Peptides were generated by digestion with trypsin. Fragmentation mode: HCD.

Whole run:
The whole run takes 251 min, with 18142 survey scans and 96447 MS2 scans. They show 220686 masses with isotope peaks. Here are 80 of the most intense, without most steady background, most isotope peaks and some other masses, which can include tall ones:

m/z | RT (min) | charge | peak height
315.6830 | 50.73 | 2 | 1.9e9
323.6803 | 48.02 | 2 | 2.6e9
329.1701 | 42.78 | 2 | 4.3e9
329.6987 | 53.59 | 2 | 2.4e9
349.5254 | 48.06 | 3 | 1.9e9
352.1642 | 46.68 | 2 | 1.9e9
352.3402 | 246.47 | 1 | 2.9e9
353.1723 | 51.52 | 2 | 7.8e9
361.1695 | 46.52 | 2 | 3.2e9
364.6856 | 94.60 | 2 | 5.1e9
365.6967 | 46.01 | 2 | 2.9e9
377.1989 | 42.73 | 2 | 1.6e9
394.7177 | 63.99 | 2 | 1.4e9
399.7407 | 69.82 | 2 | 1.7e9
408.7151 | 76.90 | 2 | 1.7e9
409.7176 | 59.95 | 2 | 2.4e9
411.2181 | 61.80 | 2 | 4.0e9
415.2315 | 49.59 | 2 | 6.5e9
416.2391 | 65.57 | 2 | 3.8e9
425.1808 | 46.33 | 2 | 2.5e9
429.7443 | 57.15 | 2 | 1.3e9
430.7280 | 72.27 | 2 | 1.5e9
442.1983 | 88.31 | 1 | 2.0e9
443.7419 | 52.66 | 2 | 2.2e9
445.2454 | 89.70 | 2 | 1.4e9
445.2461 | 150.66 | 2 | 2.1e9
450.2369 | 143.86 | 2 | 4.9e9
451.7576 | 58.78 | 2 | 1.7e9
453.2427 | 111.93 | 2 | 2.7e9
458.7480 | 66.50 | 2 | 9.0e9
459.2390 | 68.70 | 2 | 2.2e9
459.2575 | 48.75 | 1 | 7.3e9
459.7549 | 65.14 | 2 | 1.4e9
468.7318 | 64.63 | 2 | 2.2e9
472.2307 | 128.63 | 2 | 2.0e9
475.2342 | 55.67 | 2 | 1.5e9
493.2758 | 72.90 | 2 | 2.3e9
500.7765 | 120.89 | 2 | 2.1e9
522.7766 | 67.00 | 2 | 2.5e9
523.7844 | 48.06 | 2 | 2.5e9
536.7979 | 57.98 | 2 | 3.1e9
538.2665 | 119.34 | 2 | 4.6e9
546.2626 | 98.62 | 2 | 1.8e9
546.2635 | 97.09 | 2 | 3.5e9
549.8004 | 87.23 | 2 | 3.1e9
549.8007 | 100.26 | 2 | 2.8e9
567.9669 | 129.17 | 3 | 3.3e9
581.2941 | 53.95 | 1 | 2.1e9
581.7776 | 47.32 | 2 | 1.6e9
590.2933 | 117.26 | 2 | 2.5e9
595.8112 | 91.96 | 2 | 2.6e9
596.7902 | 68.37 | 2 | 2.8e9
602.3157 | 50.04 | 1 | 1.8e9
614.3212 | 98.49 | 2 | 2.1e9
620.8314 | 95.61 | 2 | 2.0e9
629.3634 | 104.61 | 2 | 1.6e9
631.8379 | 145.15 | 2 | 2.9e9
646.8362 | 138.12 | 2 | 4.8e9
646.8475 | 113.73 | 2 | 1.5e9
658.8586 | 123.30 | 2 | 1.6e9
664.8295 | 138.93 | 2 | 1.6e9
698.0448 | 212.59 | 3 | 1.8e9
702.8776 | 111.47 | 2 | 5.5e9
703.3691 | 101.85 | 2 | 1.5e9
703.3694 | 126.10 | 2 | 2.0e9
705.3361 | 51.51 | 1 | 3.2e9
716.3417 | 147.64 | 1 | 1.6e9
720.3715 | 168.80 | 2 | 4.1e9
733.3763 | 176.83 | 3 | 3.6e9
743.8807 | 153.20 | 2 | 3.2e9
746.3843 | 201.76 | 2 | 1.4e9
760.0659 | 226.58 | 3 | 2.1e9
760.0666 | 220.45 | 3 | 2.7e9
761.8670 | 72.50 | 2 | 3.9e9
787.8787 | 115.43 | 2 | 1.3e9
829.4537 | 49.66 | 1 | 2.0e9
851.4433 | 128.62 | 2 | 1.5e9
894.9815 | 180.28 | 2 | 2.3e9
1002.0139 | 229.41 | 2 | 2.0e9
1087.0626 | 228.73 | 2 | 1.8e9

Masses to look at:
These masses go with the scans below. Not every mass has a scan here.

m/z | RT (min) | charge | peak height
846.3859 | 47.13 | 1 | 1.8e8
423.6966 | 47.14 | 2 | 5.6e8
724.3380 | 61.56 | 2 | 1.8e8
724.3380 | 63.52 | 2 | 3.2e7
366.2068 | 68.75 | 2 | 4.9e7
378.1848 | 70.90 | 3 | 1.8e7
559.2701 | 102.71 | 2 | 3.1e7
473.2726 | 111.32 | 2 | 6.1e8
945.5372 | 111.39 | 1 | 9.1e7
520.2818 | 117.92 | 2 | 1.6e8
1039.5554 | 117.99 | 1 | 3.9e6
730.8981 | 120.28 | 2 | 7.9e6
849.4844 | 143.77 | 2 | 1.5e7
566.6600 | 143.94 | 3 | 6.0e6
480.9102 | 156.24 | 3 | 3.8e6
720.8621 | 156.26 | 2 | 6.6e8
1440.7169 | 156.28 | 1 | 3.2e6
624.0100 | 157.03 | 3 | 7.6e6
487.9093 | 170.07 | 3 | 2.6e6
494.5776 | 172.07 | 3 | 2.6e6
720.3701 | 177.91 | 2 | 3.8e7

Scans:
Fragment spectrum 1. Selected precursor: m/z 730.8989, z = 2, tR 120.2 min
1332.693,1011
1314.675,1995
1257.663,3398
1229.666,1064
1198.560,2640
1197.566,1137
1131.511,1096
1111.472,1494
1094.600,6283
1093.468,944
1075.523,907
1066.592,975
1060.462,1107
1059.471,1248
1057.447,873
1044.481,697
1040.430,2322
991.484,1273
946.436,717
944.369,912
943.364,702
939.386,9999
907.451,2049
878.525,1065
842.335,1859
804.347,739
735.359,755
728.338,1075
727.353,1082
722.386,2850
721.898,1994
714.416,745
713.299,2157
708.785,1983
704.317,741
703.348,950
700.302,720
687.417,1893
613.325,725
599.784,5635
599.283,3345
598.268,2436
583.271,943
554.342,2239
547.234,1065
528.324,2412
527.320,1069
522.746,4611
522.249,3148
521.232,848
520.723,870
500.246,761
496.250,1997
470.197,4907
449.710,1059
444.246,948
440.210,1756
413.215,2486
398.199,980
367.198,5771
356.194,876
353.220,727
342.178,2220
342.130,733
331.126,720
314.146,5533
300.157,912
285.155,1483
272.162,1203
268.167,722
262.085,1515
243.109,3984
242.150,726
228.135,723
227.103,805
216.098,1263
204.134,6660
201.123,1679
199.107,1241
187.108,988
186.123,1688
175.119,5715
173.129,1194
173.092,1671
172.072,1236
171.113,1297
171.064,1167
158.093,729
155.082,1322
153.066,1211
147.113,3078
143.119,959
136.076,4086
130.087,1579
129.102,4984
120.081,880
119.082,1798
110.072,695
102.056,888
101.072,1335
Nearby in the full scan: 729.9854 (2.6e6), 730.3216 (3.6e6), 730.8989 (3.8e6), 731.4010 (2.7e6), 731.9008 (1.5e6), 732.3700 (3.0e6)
First choice: GNLLRPLNSEYGK
Posterior probability: 0.99
Assignments:
y2+	204.13
b10+	1094.60
y3+	367.20
y1-H2O+	129.10
Y immonium	136.08
b11+	1257.66
y1+	147.11
prec-NH3++	722.39
b5+	554.34
y8+	907.45
b12+	1314.68
prec-H2O++	721.90
y2-H2O+	186.12
y1-NH3+	130.09
b3+	285.16
b2+	172.07
b8+	878.53
a11+	1229.67
y2-NH3+	187.11
y5+	583.27
E immonium	102.06
int NSE	331.13

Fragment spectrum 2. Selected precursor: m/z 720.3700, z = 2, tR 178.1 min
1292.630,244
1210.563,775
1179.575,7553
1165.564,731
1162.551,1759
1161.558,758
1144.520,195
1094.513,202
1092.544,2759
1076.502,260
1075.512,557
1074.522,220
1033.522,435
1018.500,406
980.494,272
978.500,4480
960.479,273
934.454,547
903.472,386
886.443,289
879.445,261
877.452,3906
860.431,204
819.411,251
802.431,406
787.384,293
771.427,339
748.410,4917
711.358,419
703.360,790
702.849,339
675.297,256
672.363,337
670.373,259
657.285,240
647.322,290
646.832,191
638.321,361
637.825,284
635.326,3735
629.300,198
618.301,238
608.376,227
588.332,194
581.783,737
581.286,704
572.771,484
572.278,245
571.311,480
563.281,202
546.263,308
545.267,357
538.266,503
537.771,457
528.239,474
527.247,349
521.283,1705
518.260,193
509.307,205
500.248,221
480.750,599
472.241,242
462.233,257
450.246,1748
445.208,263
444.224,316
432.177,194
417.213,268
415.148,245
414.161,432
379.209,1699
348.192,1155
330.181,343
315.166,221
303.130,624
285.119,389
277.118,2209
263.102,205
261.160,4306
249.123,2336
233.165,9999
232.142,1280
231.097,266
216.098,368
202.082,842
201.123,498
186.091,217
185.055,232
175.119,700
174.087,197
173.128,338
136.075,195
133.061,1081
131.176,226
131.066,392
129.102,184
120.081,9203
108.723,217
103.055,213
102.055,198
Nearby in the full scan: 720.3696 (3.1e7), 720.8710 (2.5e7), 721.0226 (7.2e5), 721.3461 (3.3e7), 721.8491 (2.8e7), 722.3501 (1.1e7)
First choice: FLSNTELNAAFGR
Posterior probability: 0.99
Assignments:
a2+	233.17
F immonium	120.08
y11+	1179.58
y7+	748.41
y9+	978.50
b2+	261.16
y8+	877.45
y6+	635.33
y10+	1092.54
y11-NH3+	1162.55
y4+	450.25
y5+	521.28
y3+	379.21
y2+	232.14
b3+	348.19
int SN	202.08
y11-H2O+	1161.56
y11-NH3++	581.78
y11-H2O++	581.29
y1+	175.12
int SNT	303.13
y9-H2O++	480.75
y10-NH3+	1075.51
y10-NH3++	538.27
int LS	201.12
y10-H2O++	537.77
prec-H2O++	711.36
int SNT-H2O	285.12
int NT	216.10
y12-NH3++	638.32
b5-H2O+	545.27
b3-H2O+	330.18
int LS-CO	173.13
b4-H2O+	444.22
y12-H2O++	637.83
int TE	231.10
b4-NH3+	445.21
b4+	462.23
b6-NH3+	675.30
y6-NH3+	618.30
int LSN	315.17
y8-NH3+	860.43
b5+	563.28
E immonium	102.06
int SN-CO	174.09
y12++	646.83

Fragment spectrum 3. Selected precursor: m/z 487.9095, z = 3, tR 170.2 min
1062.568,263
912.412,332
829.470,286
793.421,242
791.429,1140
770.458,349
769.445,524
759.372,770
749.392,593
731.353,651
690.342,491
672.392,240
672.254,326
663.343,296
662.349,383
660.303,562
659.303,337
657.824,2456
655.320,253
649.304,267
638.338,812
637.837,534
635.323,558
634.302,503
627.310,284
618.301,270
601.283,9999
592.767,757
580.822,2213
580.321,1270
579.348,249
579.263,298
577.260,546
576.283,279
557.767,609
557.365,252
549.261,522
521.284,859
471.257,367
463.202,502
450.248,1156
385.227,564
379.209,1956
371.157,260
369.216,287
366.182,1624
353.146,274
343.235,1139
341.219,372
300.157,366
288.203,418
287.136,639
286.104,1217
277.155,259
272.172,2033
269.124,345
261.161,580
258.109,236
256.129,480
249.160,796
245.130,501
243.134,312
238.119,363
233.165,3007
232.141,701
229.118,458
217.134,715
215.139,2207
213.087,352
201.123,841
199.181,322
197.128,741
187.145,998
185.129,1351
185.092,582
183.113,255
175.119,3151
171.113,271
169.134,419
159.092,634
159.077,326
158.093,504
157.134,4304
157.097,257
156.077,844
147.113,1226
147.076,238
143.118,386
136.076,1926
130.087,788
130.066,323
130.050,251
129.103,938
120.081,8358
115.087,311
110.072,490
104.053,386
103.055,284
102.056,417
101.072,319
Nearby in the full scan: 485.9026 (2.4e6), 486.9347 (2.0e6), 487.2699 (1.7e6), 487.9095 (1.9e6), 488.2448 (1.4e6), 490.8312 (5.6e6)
Compared with scan 2, the neutral mass is about 21.98 Da heavier. Shared peaks include scan 2's b2+, y1+, y2+, y3+, y4+, y5+ and y6+. Shifted by that mass, divided by the ion's charge: scan 2's y12++ to 657.82.
First choice: FLSNTELNAAFGR with a sodium ion in place of a proton (+21.982 Da); the site is not settled
Posterior probability: 0.90
Assignments:
y11++	601.28
F immonium	120.08
y1+	175.12
a2+	233.17
y12++	657.82
y3+	379.21
y4+	450.25
y5+	521.28
int LS	201.12
y11-NH3++	592.77
y2+	232.14
y10++	557.77
b2+	261.16
y6+	635.32
y1-NH3+	158.09
y6-NH3+	618.30
int LS-H2O	183.11

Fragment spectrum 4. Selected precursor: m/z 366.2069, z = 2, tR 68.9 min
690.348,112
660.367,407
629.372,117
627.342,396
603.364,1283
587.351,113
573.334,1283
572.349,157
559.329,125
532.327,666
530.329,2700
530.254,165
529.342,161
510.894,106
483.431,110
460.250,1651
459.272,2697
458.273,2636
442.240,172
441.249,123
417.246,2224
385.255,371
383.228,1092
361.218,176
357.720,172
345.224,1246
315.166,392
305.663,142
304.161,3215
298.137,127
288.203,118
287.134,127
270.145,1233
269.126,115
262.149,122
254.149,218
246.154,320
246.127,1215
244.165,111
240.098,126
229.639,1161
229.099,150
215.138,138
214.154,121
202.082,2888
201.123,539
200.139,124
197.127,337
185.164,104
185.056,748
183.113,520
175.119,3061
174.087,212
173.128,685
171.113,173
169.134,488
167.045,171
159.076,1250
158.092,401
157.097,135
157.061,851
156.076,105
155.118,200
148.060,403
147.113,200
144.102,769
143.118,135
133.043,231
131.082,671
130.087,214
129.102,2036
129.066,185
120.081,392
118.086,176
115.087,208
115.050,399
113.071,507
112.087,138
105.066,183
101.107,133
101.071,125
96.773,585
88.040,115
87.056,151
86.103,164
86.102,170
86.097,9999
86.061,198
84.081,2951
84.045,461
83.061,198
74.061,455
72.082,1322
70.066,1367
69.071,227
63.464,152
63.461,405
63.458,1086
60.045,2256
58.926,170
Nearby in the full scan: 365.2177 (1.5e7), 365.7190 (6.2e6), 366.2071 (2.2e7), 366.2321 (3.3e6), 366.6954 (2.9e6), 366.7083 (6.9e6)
First choice: SAGVLER
Posterior probability: 0.75
Assignments:
L/I immonium	86.10
y2+	304.16
y1+	175.12
a1+	60.05
y3+	417.25
V immonium	72.08
y5+	573.33
b2+	159.08
a2+	131.08
E-H2O immonium	84.05
y1-NH3+	158.09
y6-NH3+	627.34
b4+	315.17
R-NH3 immonium	112.09
y2-NH3+	287.13

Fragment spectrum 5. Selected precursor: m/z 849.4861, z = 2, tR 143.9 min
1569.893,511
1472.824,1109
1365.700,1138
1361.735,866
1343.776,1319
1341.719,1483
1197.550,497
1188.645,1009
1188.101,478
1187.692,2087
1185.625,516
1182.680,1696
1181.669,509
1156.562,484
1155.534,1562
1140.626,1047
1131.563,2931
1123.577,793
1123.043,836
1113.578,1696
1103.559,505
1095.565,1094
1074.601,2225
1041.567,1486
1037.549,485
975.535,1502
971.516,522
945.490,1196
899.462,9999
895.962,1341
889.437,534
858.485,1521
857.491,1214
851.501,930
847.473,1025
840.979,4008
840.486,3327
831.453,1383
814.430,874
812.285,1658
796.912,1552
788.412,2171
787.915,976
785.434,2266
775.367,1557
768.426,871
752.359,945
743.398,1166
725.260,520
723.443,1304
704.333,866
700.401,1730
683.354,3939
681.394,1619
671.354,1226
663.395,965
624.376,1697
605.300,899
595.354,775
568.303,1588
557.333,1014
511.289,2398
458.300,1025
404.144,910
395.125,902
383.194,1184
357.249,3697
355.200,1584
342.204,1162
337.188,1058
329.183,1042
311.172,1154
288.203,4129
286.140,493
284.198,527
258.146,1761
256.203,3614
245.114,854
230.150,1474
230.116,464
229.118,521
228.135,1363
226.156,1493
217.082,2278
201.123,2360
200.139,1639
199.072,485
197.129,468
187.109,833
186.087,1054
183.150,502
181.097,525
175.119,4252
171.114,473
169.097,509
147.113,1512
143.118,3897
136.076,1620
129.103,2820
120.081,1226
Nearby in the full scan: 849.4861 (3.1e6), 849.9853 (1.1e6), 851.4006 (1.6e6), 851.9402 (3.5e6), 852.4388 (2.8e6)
First choice: KPEGVIVQFGGQTPLK
Posterior probability: 0.99
Assignments:
prec-NH3++	840.98
y3+	357.25
prec-H2O++	840.49
y1-H2O+	129.10
b5+	511.29
y15++	785.43
y10+	1074.60
y11+	1187.69
y7+	700.40
b6+	624.38
b3+	355.20
y1+	147.11
y9+	975.54
b2+	226.16
b13+	1341.72
y13+	1343.78
b7+	723.44
F immonium	120.08
b13++	671.35
int PEGV	383.19
y14+	1472.82
b3-H2O+	337.19
y8+	847.47
y4+	458.30
y13-H2O++	663.40
b8+	851.50
y15+	1569.89
int EGV	286.14

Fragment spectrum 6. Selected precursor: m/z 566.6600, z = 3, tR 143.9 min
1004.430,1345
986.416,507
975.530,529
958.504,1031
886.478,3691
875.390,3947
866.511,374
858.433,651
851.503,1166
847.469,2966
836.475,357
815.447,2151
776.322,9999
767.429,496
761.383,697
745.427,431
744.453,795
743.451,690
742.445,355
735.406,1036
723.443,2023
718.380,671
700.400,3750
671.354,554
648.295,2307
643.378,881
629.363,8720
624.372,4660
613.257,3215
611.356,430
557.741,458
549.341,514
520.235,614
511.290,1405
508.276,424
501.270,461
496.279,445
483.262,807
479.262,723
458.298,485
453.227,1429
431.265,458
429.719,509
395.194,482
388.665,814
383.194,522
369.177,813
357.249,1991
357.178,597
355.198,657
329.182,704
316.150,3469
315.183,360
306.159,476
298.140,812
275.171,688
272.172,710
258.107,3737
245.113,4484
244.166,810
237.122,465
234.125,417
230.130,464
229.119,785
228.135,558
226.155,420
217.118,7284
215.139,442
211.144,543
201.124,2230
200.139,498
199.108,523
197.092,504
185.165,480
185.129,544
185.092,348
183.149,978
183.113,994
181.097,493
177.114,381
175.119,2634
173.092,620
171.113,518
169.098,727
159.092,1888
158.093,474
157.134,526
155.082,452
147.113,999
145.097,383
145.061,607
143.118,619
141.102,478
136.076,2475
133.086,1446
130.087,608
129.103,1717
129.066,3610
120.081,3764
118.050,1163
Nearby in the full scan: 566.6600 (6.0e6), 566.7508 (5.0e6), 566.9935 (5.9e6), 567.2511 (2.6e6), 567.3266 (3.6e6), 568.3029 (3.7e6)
Same neutral mass as scan 5, at another charge and at about the same time. Recurring here: scan 5's b7+, b8+, y1+, y3+, y4+, y7+, y8+ and y9+.
First choice: KPEGVIVQFGGQTPLK
Posterior probability: 0.99
Assignments:
b6+	624.37
F immonium	120.08
y7+	700.40
y8+	847.47
b7+	723.44
y3+	357.25
y1-H2O+	129.10
b5+	511.29
b8+	851.50
y9-NH3+	958.50
y1+	147.11
y6+	643.38
b3-H2O++	169.10
y9-H2O++	479.26
b3+	355.20
y1-NH3+	130.09
y9+	975.53
int PEGV	383.19
b15-H2O++	767.43
y4+	458.30
b4-NH3+	395.19
int PEGVI	496.28
b2+	226.16

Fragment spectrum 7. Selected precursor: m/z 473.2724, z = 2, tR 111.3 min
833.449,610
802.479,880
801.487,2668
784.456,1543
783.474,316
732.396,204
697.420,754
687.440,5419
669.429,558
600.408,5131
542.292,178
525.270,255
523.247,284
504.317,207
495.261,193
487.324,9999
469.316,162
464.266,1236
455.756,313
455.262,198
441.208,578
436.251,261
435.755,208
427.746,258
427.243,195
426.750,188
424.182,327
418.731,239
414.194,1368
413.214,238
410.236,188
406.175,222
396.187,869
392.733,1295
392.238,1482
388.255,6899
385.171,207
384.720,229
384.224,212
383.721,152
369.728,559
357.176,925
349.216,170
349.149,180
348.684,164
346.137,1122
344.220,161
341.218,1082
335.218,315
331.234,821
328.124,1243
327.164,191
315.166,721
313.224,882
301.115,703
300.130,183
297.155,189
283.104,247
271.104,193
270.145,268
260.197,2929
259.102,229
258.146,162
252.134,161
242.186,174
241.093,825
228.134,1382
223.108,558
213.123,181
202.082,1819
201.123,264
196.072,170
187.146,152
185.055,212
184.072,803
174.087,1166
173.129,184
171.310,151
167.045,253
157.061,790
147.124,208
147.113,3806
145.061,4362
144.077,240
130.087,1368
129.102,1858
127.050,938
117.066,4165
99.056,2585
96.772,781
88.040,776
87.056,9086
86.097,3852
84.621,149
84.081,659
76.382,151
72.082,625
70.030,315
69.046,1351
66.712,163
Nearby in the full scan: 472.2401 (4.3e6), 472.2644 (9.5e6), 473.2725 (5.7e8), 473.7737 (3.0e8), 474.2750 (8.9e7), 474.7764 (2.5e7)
First choice: GSNSLVGALK
Posterior probability: 0.99
Assignments:
y5+	487.32
N immonium	87.06
y4+	388.26
y7+	687.44
y6+	600.41
b2+	145.06
a2+	117.07
L/I immonium	86.10
y1+	147.11
y2+	260.20
y8+	801.49
y1-H2O+	129.10
int SN	202.08
y8-NH3+	784.46
y8-H2O++	392.24
int VGA	228.13
y1-NH3+	130.09
y8-NH3++	392.73
b4-H2O+	328.12
prec-H2O++	464.27
int SN-CO	174.09
b4+	346.14
int LVGA	341.22
b2-H2O+	127.05
y3-H2O+	313.22
b3-H2O+	241.09
y3+	331.23
int SN-H2O	184.07
int NSL	315.17
K-NH3 immonium	84.08
V immonium	72.08
b5-H2O+	441.21
y7-H2O+	669.43
y8-H2O+	783.47
y7-H2O++	335.22
int SL	201.12
y9-NH3++	436.25
b3+	259.10
y9-H2O++	435.76
int NSL-H2O	297.16
int SL-CO	173.13
y2-H2O+	242.19
y7++	344.22

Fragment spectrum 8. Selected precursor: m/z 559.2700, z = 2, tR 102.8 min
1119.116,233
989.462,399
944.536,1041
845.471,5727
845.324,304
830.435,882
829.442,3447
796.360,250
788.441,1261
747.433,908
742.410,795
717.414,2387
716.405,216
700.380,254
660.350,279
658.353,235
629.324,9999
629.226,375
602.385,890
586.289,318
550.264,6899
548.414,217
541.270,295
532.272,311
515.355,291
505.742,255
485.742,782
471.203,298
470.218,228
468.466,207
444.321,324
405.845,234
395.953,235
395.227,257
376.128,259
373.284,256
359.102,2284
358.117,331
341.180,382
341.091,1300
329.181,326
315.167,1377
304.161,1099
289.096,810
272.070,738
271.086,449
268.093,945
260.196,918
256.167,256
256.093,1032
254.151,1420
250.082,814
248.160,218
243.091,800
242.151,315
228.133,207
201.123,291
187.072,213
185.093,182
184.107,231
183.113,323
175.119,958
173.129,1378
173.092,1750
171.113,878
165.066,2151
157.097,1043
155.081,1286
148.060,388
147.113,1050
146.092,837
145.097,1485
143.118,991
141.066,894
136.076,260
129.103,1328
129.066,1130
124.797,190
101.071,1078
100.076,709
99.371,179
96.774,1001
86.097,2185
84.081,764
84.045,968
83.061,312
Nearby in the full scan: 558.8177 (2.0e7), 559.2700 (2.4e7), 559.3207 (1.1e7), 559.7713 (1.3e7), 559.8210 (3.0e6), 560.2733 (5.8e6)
First choice: QC[Carbamidomethyl]SLPLDRE
Posterior probability: 0.99
Assignments:
y5+	629.32
prec-H2O++	550.26
y7+	829.44
b3-NH3+	359.10
L/I immonium	86.10
int SL-CO	173.13
y5++	315.17
y2+	304.16
a1+	101.07
E-H2O immonium	84.05
b2+	289.10
y6+	742.41
b8++	485.74
b2-NH3+	272.07
b2-H2O+	271.09
y8+	989.46
y1+	148.06
b3-H2O+	358.12
int SL-H2O	183.11
y4+	532.27
b4-H2O+	471.20
int SL	201.12
b3+	376.13
b7-H2O+	796.36

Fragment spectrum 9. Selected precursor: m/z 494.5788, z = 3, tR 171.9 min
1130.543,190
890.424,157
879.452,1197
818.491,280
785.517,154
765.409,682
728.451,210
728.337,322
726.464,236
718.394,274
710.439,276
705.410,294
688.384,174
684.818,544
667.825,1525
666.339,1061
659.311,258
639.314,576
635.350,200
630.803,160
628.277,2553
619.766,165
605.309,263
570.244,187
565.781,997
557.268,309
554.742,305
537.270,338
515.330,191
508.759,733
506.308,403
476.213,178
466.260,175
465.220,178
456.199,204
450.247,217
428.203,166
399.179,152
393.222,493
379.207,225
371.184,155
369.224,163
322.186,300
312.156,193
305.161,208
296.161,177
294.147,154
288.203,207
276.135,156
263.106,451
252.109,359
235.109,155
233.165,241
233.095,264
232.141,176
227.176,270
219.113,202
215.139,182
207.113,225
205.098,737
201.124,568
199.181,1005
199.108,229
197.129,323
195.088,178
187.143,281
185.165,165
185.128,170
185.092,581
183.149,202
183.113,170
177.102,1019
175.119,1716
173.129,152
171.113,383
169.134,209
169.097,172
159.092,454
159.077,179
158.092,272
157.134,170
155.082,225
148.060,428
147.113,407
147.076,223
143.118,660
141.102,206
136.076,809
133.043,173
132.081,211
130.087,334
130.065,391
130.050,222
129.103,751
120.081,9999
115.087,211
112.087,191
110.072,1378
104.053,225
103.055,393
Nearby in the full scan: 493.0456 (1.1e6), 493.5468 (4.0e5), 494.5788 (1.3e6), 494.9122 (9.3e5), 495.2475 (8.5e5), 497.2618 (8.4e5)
First choice: FGFGGHNVC[Carbamidomethyl]LAFR
Posterior probability: 0.99
Assignments:
F immonium	120.08
y1+	175.12
y12++	667.83
H immonium	110.07
y7+	879.45
y5+	666.34
a2+	177.10
y10++	565.78
b2+	205.10
y8++	508.76
y6+	765.41
y11++	639.31
y3+	393.22
y4+	506.31
int HN	252.11
y9++	537.27
y10-NH3++	557.27
y2+	322.19
y1-NH3+	158.09
y12-NH3++	659.31
y2-NH3+	305.16
int AF	219.11
R-NH3 immonium	112.09
y10+	1130.54
int GH	195.09
C(cam) immonium	133.04
int LA-CO	157.13
int LA	185.13
y11-NH3++	630.80
int FGGH	399.18

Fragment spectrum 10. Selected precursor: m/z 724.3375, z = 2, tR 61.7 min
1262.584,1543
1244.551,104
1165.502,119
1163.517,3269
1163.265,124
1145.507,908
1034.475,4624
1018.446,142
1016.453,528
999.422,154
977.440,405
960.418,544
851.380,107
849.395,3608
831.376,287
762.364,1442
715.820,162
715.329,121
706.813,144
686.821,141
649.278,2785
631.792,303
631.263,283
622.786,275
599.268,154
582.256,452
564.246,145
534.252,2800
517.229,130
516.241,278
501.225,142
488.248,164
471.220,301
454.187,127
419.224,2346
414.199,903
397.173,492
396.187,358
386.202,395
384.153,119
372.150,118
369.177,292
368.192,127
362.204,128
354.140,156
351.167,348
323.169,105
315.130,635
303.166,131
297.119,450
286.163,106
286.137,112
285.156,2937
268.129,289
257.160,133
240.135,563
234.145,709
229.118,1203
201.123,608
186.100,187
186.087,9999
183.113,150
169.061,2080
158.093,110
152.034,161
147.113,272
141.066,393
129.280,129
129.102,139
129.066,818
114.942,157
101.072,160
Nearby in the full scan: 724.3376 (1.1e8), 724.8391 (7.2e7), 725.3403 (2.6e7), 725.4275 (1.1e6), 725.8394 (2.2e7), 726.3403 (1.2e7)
First choice: no reliable match

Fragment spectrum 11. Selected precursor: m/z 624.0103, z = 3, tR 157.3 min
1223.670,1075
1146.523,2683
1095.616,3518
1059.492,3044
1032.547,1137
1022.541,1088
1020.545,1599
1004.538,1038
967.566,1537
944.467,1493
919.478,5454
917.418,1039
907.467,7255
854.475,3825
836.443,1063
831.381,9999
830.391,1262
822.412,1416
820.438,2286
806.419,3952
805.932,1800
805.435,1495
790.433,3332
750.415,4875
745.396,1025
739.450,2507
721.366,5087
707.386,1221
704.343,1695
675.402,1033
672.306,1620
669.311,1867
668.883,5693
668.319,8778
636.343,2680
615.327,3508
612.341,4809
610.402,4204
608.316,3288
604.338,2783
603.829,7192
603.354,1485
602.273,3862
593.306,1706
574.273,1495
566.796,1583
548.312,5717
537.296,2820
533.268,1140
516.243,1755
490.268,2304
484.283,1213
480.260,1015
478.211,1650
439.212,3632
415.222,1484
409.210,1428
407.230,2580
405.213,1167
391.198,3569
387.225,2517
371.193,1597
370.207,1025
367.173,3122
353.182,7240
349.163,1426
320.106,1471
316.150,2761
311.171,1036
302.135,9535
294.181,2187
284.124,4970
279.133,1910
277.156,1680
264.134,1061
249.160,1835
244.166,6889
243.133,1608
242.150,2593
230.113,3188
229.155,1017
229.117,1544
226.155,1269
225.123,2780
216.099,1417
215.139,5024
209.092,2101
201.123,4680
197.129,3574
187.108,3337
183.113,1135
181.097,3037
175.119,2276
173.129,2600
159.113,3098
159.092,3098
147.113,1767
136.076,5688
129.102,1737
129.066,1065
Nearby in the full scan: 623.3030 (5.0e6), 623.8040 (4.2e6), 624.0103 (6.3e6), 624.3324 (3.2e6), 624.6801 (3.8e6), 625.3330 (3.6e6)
First choice: ELQYLQGAIDEPKRPL
Posterior probability: 0.99
Assignments:
b3-H2O+	353.18
y11-NH3++	603.83
y10++	548.31
y12++	668.88
Y immonium	136.08
a2+	215.14
y13++	750.42
y11++	612.34
y5+	610.40
y7+	854.48
y10+	1095.62
b2-H2O+	225.12
int GAI	242.15
y6+	739.45
y14-NH3++	805.93
b4-H2O+	516.24
b2+	243.13
b3+	371.19
y8+	967.57
y14-H2O++	805.44
y8++	484.28
int LQY	405.21
y11+	1223.67
int LQGA	370.21
y2+	229.16

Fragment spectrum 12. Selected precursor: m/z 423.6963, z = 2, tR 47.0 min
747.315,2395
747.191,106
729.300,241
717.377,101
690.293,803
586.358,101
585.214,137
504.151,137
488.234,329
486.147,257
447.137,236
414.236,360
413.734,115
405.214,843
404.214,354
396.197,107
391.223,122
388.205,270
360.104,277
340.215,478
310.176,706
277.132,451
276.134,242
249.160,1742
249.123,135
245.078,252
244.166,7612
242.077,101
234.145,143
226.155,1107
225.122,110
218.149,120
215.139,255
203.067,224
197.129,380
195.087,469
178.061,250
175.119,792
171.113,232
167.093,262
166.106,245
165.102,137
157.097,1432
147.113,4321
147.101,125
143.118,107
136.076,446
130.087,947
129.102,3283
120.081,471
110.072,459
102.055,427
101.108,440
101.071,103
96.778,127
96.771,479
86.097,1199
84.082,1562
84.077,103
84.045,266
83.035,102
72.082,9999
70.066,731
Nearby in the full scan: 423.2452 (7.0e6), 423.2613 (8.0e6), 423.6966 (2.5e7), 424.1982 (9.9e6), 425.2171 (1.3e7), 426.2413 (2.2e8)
First choice: VGSDEDPK
Posterior probability: 0.98
Assignments:
V immonium	72.08
y2+	244.17
y1+	147.11
a2+	129.10
y7+	747.32
K-NH3 immonium	84.08
b2+	157.10
y2-H2O+	226.16
y1-NH3+	130.09
y6+	690.29
P immonium	70.07
K immonium	101.11
E immonium	102.06
y4+	488.23
int DED	360.10
E-H2O immonium	84.05
int DE	245.08
y7-H2O+	729.30
int SDED	447.14
int SD	203.07
b6-H2O+	585.21

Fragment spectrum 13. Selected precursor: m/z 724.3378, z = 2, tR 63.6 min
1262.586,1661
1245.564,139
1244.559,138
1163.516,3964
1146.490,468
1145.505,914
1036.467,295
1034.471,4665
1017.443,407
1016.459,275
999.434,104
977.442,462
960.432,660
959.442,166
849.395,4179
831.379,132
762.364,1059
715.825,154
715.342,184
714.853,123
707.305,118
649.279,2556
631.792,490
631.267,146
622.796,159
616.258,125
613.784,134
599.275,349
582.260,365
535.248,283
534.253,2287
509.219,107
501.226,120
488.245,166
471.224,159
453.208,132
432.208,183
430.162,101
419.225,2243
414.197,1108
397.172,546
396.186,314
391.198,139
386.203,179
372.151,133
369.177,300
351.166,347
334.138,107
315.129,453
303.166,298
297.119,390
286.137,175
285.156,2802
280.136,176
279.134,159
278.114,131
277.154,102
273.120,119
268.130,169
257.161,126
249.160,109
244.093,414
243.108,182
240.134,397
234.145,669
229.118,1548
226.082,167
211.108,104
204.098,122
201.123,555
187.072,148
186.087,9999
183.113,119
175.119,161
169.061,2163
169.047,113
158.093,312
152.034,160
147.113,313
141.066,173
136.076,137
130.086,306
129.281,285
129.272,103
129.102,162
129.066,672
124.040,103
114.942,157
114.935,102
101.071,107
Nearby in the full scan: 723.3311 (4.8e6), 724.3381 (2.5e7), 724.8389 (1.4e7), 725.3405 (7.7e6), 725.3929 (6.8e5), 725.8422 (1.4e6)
First choice: unassigned

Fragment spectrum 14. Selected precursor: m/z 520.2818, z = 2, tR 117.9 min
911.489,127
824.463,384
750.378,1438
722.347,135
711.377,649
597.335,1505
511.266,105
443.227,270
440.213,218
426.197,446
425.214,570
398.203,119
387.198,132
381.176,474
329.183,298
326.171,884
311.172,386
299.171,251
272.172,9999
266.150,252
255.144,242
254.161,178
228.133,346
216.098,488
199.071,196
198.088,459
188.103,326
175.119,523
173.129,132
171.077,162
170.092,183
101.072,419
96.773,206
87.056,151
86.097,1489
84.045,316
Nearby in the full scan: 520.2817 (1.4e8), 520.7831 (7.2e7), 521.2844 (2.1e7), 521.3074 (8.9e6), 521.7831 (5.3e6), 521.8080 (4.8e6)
First choice: QSINPLDPR
Posterior probability: 0.99
Assignments:
y2+	272.17
y5+	597.34
L/I immonium	86.10
b7-H2O+	750.38
int PLD	326.17
y6+	711.38
b4-H2O+	425.21
y1+	175.12
b2+	216.10
b2-H2O+	198.09
b4-NH3+	426.20
a1+	101.07
b3-H2O+	311.17
y7+	824.46
int IN	228.13
a2+	188.10
Q-NH3 immonium	84.05
b3+	329.18
b4+	443.23
y5++	299.17
y2-NH3+	255.14
int NPLD	440.21
b2-NH3+	199.07
y2-H2O+	254.16
N immonium	87.06
y3+	387.20
y8+	911.49

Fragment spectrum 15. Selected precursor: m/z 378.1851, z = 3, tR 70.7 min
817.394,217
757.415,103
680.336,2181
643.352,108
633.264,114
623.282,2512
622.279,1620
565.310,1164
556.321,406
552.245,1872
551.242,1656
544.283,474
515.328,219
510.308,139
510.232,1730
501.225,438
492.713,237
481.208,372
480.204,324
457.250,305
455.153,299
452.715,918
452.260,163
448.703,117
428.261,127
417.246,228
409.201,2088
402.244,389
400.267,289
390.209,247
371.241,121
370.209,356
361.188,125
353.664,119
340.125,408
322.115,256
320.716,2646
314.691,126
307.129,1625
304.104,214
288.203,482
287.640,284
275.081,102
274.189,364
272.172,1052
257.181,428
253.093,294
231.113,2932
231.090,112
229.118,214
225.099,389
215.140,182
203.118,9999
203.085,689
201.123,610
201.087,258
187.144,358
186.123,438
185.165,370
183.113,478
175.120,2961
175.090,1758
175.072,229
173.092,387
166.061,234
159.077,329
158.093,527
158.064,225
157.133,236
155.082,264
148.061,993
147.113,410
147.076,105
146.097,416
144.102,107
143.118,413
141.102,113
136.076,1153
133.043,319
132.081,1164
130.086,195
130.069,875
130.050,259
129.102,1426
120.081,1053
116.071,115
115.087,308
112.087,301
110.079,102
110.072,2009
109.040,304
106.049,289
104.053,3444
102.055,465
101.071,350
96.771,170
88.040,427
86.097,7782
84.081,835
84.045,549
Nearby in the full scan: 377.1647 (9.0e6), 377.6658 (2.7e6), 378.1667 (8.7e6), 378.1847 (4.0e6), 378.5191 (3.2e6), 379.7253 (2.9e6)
First choice: IDSHDYQVR
Posterior probability: 0.99
Assignments:
L/I immonium	86.10
y1+	175.12
y5+	680.34
y6++	409.20
H immonium	110.07
y8++	510.23
y4+	565.31
Y immonium	136.08
y7++	452.72
a2+	201.12
Q-NH3 immonium	84.05
y1-NH3+	158.09
y8-H2O++	501.23
D immonium	88.04
int DSH	340.13
y3+	402.24
y2+	274.19
Q immonium	101.07
R-NH3 immonium	112.09
int DSHD	455.15
int DSH-H2O	322.12
y6+	817.39
b2+	229.12

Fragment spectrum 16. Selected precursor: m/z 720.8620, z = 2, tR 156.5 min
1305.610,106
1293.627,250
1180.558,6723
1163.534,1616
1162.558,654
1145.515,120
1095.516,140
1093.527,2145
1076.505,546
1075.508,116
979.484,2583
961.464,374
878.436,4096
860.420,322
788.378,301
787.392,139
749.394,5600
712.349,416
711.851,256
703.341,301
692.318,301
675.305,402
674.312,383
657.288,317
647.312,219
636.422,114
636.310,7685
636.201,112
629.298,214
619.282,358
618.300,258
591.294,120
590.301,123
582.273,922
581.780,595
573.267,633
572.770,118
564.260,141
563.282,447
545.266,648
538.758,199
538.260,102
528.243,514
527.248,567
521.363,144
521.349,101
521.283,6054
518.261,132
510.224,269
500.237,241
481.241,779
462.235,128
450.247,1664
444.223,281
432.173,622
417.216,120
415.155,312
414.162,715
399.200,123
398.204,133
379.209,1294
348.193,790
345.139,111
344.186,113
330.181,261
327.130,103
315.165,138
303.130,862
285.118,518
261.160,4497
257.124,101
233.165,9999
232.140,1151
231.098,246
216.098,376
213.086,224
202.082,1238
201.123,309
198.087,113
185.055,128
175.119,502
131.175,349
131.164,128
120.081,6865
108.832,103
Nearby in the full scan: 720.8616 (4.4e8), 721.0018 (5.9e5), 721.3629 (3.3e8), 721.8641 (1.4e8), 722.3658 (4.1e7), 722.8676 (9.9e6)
Against scan 2, the neutral mass is about 0.98 Da heavier. Shared peaks include scan 2's b3+, b4+, b5+, y1+, y2+, y3+, y4+ and y5+. Moved by the same mass: scan 2's y6+ to 636.31, y7+ to 749.39, y8+ to 878.44, y9+ to 979.48, y10+ to 1093.53.
First choice: FLSNTELN[Deamidated]AAFGR
Posterior probability: 0.99
Assignments:
a2+	233.17
y6+	636.31
F immonium	120.08
y11+	1180.56
y5+	521.28
y7+	749.39
b2+	261.16
y8+	878.44
y9+	979.48
y10+	1093.53
y4+	450.25
y11-NH3+	1163.53
y3+	379.21
int SN	202.08
y2+	232.14
y11-NH3++	582.27
int SNT	303.13
b3+	348.19
y9-H2O++	481.24
y11-H2O+	1162.56
b5-H2O+	545.27
int SNTE	432.17
y11-H2O++	581.78
y10-NH3+	1076.51
int SNT-H2O	285.12
y1+	175.12
b5+	563.28
prec-NH3++	712.35
b6-NH3+	675.31
b6-H2O+	674.31
int NT	216.10
y6-NH3+	619.28
y8-H2O+	860.42
int LS	201.12
b6+	692.32
b7-NH3+	788.38
b4-H2O+	444.22
b3-H2O+	330.18
prec-H2O++	711.85
int TE	231.10
int TE-H2O	213.09
y10-NH3++	538.76
b7-H2O+	787.39
int LSN	315.17
b4+	462.24
y10-H2O+	1075.51
int NT-H2O	198.09
int NTE	345.14
int NTE-H2O	327.13
y10-H2O++	538.26

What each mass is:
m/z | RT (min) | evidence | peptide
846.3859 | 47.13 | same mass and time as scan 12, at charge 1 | VGSDEDPK
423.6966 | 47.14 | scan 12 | VGSDEDPK
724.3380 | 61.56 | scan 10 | unassigned
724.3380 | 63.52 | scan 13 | unassigned
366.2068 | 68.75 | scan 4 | SAGVLER (uncertain)
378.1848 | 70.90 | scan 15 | IDSHDYQVR
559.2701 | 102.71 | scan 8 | QC[Carbamidomethyl]SLPLDRE
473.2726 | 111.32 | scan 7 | GSNSLVGALK
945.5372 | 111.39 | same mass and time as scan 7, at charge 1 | GSNSLVGALK
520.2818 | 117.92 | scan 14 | QSINPLDPR
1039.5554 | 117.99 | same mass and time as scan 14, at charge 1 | QSINPLDPR
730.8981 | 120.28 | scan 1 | GNLLRPLNSEYGK
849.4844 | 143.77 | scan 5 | KPEGVIVQFGGQTPLK
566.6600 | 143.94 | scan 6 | KPEGVIVQFGGQTPLK
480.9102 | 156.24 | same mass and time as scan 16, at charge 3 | FLSNTELN[Deamidated]AAFGR
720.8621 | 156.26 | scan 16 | FLSNTELN[Deamidated]AAFGR
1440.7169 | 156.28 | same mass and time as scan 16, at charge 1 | FLSNTELN[Deamidated]AAFGR
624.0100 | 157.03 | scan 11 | ELQYLQGAIDEPKRPL
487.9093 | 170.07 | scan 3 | FLSNTELNAAFGR with a sodium ion in place of a proton (+21.982 Da); the site is not settled
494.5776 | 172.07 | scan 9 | FGFGGHNVC[Carbamidomethyl]LAFR
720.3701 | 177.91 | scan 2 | FLSNTELNAAFGR